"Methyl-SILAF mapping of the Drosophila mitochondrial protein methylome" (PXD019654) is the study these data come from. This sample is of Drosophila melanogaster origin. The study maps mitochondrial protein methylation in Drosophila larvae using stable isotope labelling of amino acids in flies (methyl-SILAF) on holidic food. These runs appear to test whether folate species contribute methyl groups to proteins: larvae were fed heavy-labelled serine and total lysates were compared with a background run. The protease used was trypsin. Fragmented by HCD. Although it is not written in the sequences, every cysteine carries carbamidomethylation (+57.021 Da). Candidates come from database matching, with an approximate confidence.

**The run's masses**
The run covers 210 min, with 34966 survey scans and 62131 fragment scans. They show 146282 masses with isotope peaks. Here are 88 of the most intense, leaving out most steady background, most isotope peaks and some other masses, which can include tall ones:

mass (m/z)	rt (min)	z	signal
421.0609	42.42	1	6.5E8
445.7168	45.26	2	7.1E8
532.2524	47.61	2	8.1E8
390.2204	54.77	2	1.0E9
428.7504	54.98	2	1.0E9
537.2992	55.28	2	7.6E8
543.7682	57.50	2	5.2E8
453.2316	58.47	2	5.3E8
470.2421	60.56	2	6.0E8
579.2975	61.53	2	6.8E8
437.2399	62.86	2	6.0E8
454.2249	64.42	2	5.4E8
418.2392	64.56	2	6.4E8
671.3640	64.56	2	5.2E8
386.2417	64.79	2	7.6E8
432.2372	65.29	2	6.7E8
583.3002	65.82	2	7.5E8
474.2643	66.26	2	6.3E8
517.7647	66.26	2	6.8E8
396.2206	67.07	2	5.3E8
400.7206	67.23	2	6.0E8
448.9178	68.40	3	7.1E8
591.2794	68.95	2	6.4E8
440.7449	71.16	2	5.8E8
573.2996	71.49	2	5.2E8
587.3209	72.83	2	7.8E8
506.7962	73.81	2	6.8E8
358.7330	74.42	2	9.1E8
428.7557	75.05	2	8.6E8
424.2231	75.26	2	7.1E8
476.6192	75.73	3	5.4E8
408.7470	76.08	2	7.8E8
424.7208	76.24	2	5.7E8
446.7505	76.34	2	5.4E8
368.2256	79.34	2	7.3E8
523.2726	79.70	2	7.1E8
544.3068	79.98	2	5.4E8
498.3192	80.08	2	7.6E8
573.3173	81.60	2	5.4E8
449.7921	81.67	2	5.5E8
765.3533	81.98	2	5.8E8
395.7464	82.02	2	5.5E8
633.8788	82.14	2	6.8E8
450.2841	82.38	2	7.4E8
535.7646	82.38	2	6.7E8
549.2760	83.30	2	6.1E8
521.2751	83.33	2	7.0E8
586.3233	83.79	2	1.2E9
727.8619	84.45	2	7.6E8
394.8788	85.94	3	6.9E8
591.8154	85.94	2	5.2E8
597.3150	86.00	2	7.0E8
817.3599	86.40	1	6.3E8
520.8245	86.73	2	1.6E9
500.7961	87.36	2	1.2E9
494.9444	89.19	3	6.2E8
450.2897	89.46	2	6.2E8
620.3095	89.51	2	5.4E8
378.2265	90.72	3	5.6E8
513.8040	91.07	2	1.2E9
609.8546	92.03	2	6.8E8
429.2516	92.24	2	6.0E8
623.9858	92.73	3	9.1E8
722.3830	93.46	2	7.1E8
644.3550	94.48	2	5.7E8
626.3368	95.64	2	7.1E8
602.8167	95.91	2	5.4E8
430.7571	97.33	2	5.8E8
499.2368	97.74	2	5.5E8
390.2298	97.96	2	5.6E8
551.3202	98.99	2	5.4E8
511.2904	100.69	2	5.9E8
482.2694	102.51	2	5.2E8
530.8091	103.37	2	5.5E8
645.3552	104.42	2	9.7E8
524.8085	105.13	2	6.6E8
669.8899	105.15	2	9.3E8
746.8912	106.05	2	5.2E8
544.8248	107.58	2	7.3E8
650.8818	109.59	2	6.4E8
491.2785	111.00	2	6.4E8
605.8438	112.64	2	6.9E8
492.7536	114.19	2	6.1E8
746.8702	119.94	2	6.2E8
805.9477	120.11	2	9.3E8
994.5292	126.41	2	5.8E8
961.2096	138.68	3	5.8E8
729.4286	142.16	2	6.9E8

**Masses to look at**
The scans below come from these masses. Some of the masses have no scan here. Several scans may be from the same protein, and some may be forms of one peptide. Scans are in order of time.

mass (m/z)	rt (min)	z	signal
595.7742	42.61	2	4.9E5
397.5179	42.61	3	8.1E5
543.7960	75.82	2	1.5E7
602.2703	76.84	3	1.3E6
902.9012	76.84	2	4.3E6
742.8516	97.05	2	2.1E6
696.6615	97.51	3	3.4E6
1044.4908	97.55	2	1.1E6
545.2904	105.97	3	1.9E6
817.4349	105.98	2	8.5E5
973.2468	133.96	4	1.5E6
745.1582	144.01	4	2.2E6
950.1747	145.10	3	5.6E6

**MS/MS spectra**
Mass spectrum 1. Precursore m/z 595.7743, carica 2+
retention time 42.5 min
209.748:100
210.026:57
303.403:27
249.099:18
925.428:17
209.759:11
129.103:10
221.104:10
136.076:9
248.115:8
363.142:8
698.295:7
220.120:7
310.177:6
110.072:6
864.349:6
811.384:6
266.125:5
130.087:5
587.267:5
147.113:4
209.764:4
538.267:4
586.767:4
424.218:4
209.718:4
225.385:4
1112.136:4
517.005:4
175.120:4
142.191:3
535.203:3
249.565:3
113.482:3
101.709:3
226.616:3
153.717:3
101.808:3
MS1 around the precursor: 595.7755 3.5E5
Top hit: QHNLCNNYK
Confidence: secure
Peaks accounted for:
  110.072 Imm-H
  129.103 y1-H2O
  130.087 y1-NH3
  136.076 Imm-Y
  147.113 y1
  248.115 b2-H2O
  249.099 b2-NH3
  266.125 b2
  310.177 y2
  363.142 b3-NH3
  424.218 y3
  538.267 y4
  586.767 precursor-H2O++
  587.267 precursor-NH3++
  698.295 y5
  811.384 y6
  864.349 b7-NH3
  925.428 y7

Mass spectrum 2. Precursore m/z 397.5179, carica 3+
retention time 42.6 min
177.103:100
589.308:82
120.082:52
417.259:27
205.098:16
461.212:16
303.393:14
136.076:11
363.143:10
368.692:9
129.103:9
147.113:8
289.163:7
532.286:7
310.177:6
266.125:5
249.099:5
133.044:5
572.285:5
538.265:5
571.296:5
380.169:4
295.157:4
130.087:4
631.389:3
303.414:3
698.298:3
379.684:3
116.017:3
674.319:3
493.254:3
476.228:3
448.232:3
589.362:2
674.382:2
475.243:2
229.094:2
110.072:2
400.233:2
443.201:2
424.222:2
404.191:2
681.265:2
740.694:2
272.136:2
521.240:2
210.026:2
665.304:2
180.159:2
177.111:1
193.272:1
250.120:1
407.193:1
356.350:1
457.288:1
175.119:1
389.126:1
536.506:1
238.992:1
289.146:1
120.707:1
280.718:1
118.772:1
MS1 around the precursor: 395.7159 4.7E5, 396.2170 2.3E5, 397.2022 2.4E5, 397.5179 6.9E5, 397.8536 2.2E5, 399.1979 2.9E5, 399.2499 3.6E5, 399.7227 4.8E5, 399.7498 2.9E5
The same neutral mass as scan 1, in a different charge state and at about the same time. Recurring here: scan 1's b2, y1, y2, y3, y4 and y5.
Top hit: QHNLCNNYK
Confidence: secure
Peaks accounted for:
  110.072 Imm-H
  129.103 y1-H2O
  130.087 y1-NH3
  133.044 Imm-C(cam)
  136.076 Imm-Y
  147.113 y1
  249.099 b2-NH3
  266.125 b2
  310.177 y2
  363.143 b3-NH3
  380.169 b3
  407.193 y3-NH3
  424.222 y3
  475.243 b4-H2O
  476.228 b4-NH3
  493.254 b4
  521.240 y4-NH3
  538.265 y4
  681.265 y5-NH3
  698.298 y5

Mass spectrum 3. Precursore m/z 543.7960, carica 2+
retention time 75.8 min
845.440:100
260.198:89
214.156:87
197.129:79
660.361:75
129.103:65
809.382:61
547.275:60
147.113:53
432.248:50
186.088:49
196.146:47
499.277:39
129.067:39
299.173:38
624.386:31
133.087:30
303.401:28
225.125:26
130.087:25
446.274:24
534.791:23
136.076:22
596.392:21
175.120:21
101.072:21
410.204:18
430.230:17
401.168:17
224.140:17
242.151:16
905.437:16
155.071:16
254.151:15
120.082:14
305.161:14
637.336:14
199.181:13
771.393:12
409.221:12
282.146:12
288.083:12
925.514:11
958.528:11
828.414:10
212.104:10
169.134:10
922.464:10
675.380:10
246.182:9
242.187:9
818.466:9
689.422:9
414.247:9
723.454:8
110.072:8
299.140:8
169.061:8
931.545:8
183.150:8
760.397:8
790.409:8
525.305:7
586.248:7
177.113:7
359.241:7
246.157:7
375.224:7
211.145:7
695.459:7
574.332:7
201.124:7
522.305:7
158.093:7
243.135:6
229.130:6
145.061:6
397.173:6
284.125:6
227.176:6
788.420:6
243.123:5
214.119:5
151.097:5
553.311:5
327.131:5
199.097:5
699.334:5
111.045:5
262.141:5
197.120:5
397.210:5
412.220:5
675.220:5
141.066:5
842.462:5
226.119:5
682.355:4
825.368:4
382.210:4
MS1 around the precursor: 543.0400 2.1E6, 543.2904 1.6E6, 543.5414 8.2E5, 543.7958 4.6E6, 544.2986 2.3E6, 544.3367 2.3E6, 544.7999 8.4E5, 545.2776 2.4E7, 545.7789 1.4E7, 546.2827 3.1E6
Top hit: QIGQIDGDLK
Confidence: secure
Peaks accounted for:
  101.072 a1
  129.103 y1-H2O
  130.087 y1-NH3
  147.113 y1
  158.093 int GQ-CO
  186.088 int GQ
  214.156 a2
  224.140 b2-H2O
  225.125 b2-NH3
  242.151 b2
  242.187 y2-H2O
  260.198 y2
  282.146 b3-NH3
  288.083 int DGD
  299.173 b3
  375.224 y3
  401.168 int IDGD
  409.221 b4-H2O
  410.204 b4-NH3
  432.248 y4
  522.305 b5-H2O
  534.791 precursor-H2O++
  547.275 y5
  637.336 b6-H2O
  660.361 y6
  771.393 y7-NH3
  788.420 y7
  809.382 b8-H2O
  828.414 y8-NH3
  845.440 y8
  922.464 b9-H2O
  958.528 y9
Another precursor seems to contribute: GVLEISKDVK (2+, m/z 544.32): y2 246.182, y6 689.422, y7 818.466, b8 842.462, y8 931.545

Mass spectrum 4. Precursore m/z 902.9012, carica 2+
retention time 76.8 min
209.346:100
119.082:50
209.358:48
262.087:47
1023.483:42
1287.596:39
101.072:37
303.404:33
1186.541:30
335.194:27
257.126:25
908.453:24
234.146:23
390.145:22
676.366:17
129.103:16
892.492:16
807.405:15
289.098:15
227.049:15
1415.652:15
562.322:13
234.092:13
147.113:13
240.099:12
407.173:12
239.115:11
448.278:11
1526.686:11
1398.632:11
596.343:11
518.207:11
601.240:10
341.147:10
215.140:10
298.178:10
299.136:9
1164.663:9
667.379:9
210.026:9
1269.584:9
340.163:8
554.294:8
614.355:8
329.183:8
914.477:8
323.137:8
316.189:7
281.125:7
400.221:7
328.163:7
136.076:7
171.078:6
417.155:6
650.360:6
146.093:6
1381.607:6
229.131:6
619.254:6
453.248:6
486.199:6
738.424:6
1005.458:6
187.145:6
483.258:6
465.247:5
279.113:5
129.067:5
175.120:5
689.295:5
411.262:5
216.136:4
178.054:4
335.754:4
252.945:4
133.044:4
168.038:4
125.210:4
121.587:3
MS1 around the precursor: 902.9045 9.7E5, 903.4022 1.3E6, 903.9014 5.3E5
Top hit: TCQQTYDTMNNLTSK
Confidence: secure
Peaks accounted for:
  101.072 Imm-Q
  129.103 y1-H2O
  133.044 Imm-C(cam)
  136.076 Imm-Y
  147.113 y1
  216.136 y2-H2O
  234.092 a2
  234.146 y2
  262.087 b2
  329.183 int NLT
  335.194 y3
  390.145 b3
  417.155 int CQQ
  448.278 y4
  518.207 b4
  562.322 y5
  601.240 b5-H2O
  619.254 b5
  676.366 y6
  807.405 y7
  908.453 y8
  1023.483 y9
  1186.541 y10
  1269.584 y11-H2O
  1287.596 y11
  1398.632 y12-NH3
  1415.652 y12
  1526.686 y13-NH3

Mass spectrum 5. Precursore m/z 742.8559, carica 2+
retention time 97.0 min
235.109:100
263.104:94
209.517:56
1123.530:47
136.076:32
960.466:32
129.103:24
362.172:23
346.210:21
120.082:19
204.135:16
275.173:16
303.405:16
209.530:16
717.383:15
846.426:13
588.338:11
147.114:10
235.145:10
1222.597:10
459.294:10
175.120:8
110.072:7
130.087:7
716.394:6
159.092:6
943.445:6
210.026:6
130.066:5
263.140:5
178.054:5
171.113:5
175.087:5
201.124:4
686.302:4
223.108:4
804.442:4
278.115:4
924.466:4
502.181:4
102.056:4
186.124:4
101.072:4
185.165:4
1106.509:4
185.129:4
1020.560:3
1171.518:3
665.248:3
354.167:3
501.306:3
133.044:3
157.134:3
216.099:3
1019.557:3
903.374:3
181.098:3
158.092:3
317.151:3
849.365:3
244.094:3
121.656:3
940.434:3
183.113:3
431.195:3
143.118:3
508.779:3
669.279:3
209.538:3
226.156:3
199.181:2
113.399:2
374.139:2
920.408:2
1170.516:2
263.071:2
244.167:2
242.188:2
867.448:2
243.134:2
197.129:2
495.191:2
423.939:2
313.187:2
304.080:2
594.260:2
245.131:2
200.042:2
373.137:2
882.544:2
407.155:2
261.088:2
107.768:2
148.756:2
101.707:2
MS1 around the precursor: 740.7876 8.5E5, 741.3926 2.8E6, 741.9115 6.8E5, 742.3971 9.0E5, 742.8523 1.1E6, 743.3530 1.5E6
Top hit: DFVYNEEELAAGK
Confidence: secure
Peaks accounted for:
  102.056 Imm-E
  120.082 Imm-F
  129.103 y1-H2O
  130.087 y1-NH3
  136.076 Imm-Y
  147.114 y1
  157.134 int LA-CO
  185.129 int LA
  186.124 y2-H2O
  204.135 y2
  216.099 int NE-CO
  235.109 a2
  235.145 int VY-CO
  243.134 int EL
  244.094 int NE
  263.104 b2
  263.140 int VY
  275.173 y3
  278.115 int YN
  313.187 int LAAG
  346.210 y4
  362.172 b3
  373.137 int NEE
  407.155 int YNE
  459.294 y5
  502.181 int NEEE
  588.338 y6
  717.383 y7
  846.426 y8
  943.445 y9-NH3
  960.466 y9
  1106.509 y10-NH3
  1123.530 y10
  1222.597 y11

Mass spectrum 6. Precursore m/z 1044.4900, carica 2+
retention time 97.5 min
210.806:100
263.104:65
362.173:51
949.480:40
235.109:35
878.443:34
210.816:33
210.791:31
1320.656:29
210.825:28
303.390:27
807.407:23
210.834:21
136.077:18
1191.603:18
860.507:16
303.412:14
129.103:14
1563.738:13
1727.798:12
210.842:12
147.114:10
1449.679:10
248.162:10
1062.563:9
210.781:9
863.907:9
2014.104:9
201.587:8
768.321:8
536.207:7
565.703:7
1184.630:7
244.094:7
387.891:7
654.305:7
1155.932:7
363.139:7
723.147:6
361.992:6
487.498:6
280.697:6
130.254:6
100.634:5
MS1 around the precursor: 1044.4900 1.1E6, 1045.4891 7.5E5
Relative to scan 5, this peptide measures about 603.27 Da heavier. The peaks in common include scan 5's b2, b3 and y1. Moved by the same mass: scan 5's y2 to 807.407 (y7 here), y3 to 878.443 (y8 here), y4 to 949.480 (y9 here), y5 to 1062.563 (y10 here), y6 to 1191.603 (y11 here).
Top hit: DFVYNEEELAAGKNEMTK
Confidence: secure
Peaks accounted for:
  129.103 y1-H2O
  136.077 Imm-Y
  147.114 y1
  235.109 a2
  244.094 int NE
  248.162 y2
  263.104 b2
  362.173 b3
  768.321 b6
  807.407 y7
  863.907 y15++
  878.443 y8
  949.480 y9
  1062.563 y10
  1191.603 y11
  1320.656 y12
  1563.738 y14

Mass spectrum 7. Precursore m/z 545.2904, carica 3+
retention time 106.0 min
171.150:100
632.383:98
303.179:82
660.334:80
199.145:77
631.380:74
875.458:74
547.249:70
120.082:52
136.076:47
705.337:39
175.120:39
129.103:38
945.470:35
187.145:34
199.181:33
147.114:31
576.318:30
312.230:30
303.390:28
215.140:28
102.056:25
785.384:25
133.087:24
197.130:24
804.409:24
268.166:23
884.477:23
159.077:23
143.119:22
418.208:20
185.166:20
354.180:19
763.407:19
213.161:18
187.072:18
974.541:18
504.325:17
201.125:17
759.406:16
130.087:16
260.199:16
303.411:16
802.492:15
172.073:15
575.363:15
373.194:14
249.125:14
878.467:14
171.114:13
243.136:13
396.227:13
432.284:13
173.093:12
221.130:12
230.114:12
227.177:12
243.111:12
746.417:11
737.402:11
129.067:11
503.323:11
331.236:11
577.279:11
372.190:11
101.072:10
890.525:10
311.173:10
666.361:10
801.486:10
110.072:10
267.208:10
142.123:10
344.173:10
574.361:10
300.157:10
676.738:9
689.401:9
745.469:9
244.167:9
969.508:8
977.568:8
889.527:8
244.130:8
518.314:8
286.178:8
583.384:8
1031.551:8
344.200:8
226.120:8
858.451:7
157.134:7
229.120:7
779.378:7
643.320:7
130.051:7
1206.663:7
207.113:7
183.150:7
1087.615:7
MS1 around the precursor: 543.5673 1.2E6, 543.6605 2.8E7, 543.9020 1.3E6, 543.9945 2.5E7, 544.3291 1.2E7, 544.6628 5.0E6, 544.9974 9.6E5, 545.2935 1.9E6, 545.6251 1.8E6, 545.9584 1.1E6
Top hit: KVANYLGEVLEDQR
Confidence: secure
Peaks accounted for:
  101.072 Imm-Q
  102.056 Imm-E
  136.076 Imm-Y
  175.120 y1
  300.157 int LGE
  303.179 y2
  396.227 b4-NH3
  418.208 y3
  547.249 y4
  576.318 b5
  660.334 y5
  689.401 b6
  746.417 b7
  759.406 y6
  875.458 b8
  945.470 y8
  974.541 b9
  1087.615 b10

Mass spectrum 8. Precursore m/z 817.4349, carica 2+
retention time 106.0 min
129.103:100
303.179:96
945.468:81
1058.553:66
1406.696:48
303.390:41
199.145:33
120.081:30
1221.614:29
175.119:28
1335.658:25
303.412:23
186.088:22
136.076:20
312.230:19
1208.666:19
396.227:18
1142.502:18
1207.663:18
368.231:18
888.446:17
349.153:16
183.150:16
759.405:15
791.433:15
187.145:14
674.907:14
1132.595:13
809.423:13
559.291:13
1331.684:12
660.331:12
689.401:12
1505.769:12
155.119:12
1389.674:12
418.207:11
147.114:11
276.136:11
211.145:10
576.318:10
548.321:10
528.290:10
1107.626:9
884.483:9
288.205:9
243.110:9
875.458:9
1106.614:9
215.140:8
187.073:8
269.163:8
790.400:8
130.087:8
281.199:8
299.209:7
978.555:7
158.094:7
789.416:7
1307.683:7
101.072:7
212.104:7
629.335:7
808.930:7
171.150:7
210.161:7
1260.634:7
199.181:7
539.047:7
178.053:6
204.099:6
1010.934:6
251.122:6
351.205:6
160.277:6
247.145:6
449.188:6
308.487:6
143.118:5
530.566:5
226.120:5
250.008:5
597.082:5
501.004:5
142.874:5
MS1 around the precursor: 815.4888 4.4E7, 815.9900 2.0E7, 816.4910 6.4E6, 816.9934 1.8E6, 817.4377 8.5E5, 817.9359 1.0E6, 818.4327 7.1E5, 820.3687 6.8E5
The same neutral mass as scan 7, in a different charge state and at about the same time. The peaks in common include scan 7's b6, b8, y1, y2, y3, y5, y6 and y8.
Top hit: KVANYLGEVLEDQR
Confidence: secure
Peaks accounted for:
  101.072 Imm-Q
  136.076 Imm-Y
  158.094 y1-NH3
  175.119 y1
  186.088 int AN
  187.073 int GE
  210.161 b2-H2O
  211.145 b2-NH3
  281.199 b3-H2O
  299.209 b3
  303.179 y2
  349.153 int ANY
  396.227 b4-NH3
  418.207 y3
  548.321 a5
  559.291 b5-NH3
  576.318 b5
  660.331 y5
  689.401 b6
  759.405 y6
  875.458 b8
  888.446 y7
  945.468 y8
  1058.553 y9
  1221.614 y10
  1331.684 b12
  1335.658 y11
  1389.674 y12-NH3
  1406.696 y12
  1505.769 y13

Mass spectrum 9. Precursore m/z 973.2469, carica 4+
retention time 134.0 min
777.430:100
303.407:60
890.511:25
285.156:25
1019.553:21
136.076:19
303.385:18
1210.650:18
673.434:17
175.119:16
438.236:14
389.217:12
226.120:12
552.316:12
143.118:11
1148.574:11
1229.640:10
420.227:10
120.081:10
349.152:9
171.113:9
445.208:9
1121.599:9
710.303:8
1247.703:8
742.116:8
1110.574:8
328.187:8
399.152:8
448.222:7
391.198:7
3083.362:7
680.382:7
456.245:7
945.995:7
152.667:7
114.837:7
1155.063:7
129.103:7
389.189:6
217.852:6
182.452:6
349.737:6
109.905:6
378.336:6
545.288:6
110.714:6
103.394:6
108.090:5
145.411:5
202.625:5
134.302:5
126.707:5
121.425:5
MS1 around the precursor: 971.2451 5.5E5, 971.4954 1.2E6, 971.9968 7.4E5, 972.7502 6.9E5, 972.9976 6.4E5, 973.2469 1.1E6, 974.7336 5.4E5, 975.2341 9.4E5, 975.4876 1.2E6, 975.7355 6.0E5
Top hit: VANYLGEVLEDQRDKLHENLMANNTELPQYLTR at M+3
Confidence: favoured
Next best: VANYLGEVLEDQRDKLHEN[+0.9840]LMANNTELPQYLTR at M+2 [outside chance]; VANYLGEVLEDQRDKLHENLMAN[+0.9840]NTELPQYLTR at M+2 [outside chance]
Deamidation and a 13C precursor both add about 1 Da.
Peaks accounted for, taking the likeliest candidate:
  136.076 Imm-Y
  143.118 a2
  171.113 b2
  175.119 y1
  226.120 int PQ
  285.156 b3
  349.152 int ANY
  389.217 y6++
  391.198 int NYL
  420.227 a4
  448.222 b4
  552.316 y4
  680.382 y5
  777.430 y6
  890.511 y7
  1019.553 y8

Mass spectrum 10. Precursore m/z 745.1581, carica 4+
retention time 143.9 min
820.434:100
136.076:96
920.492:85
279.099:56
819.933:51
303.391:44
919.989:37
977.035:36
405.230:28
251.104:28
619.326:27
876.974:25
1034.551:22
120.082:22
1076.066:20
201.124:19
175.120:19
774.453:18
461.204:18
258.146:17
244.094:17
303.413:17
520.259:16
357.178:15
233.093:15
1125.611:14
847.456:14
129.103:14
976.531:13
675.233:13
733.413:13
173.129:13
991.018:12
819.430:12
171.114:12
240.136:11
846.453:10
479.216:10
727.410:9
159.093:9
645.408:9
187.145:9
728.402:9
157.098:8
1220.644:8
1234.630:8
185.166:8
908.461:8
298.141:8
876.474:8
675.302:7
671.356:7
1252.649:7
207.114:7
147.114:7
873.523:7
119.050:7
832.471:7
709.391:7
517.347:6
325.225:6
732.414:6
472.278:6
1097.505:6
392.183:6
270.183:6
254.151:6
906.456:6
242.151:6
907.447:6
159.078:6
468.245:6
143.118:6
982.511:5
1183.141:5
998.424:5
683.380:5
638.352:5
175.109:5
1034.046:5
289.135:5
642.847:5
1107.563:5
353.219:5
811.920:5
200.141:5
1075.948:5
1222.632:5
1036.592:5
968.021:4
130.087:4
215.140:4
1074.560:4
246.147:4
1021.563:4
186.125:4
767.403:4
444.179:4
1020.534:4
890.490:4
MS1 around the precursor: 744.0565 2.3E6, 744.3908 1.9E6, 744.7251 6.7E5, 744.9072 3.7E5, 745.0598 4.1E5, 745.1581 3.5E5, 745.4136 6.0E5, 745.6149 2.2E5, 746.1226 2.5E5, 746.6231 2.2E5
Top hit: VGTLDQLVGLSDDLGKLDTYVEQITRK at M+1
Confidence: secure
Peaks accounted for:
  129.103 a2
  130.087 y1-NH3
  136.076 Imm-Y
  147.114 y1
  157.098 b2
  240.136 b3-H2O
  258.146 b3
  270.183 int LVG
  353.219 b4-H2O
  357.178 int LDQ
  392.183 int YVE
  468.245 b5-H2O
  479.216 int DTYV
  517.347 y4
  645.408 y5
  683.380 y11++
  709.391 b7-H2O
  727.410 b7
  774.453 y6
  832.471 y14++
  873.523 y7
  920.492 b18++
  982.511 y17-NH3++
  991.018 y17++
  1036.592 y8
  1076.066 y19++
  1125.611 y20++
  1234.630 y10-H2O
  1252.649 y10

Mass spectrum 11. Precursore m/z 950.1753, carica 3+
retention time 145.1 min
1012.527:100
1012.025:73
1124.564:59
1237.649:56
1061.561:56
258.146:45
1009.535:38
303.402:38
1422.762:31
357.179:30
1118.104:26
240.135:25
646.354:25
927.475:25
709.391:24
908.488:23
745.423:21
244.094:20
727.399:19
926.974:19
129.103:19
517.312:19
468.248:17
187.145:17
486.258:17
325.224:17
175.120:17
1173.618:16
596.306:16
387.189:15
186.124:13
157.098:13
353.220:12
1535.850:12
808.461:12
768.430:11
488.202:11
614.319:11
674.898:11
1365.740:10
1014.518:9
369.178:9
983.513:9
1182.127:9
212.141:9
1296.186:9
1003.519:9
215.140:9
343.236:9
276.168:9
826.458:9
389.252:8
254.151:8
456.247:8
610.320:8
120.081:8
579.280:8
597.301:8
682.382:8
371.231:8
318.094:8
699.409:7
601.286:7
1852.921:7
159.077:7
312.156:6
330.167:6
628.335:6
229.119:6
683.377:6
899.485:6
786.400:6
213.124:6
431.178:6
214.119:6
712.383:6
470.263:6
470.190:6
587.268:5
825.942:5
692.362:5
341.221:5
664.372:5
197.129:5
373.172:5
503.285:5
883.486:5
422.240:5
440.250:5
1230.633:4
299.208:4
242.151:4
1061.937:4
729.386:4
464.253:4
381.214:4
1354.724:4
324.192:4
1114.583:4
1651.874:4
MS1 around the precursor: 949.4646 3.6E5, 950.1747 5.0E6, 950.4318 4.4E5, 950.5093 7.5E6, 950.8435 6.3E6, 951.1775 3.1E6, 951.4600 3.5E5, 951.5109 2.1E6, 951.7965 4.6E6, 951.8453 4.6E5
Top hit: VGTLDQLVGLSDDLGKLDTYVEQITR
Confidence: secure
Peaks accounted for:
  129.103 a2
  157.098 b2
  159.077 int GT
  175.120 y1
  186.124 y3-H2O++
  187.145 int TL-CO
  197.129 int TL-H2O
  215.140 int TL
  229.119 int LD
  240.135 b3-H2O
  242.151 int QL
  244.094 int DQ
  258.146 b3
  276.168 y2
  299.208 int LGK
  312.156 int TLD-H2O
  318.094 int SDD
  330.167 int TLD
  341.221 int QLV
  343.236 a4
  353.220 b4-H2O
  357.179 int LDQ
  371.231 b4
  373.172 int GLSD
  387.189 int GTLD
  389.252 y3
  431.178 int LSDD
  456.247 int DQLV
  468.248 b5-H2O
  470.263 int LDQL
  486.258 b5
  517.312 y4
  596.306 b6-H2O
  610.320 y10-H2O++
  614.319 b6
  646.354 y5
  683.377 y11++
  699.409 a7
  709.391 b7-H2O
  727.399 b7
  745.423 y6
  768.430 y13++
  808.461 b8-H2O
  825.942 y14++
  883.486 b9
  908.488 y7
  926.974 y16++
  927.475 y16++ M+1
  983.513 y17++
  1003.519 y18-NH3++
  1009.535 y8
  1012.025 y18++
  1012.527 y18++ M+1
  1061.561 y19++
  1118.104 y20++
  1124.564 y9
  1173.618 y21-NH3++
  1182.127 y21++
  1230.633 b23++
  1237.649 y10
  1296.186 y23++
  1365.740 y11
  1422.762 y12
  1535.850 y13
  1852.921 y16

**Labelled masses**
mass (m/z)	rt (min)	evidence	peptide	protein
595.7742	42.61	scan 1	QHNLCNNYK	Vha44
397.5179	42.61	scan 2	QHNLCNNYK	Vha44
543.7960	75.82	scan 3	QIGQIDGDLK	Vha44
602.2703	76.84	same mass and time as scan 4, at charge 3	TCQQTYDTMNNLTSK	Vha44
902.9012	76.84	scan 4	TCQQTYDTMNNLTSK	Vha44
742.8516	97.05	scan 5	DFVYNEEELAAGK	Vha44
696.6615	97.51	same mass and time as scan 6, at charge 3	DFVYNEEELAAGKNEMTK	Vha44
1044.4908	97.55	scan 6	DFVYNEEELAAGKNEMTK	Vha44
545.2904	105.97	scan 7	KVANYLGEVLEDQR	Vha44
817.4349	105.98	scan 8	KVANYLGEVLEDQR	Vha44
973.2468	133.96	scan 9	VANYLGEVLEDQRDKLHENLMANNTELPQYLTR at M+3 (uncertain)	a variant or close relative of Vha44
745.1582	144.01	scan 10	VGTLDQLVGLSDDLGKLDTYVEQITRK at M+1	Vha44
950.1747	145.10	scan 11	VGTLDQLVGLSDDLGKLDTYVEQITR	Vha44

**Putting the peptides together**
- Scans 1, 2, 3, 4, 5, 6, 7, 8, 9, 10 and 11: 9 peptides of V-type proton ATPase subunit C (Vha44, Q9V7N5) or of its close relatives.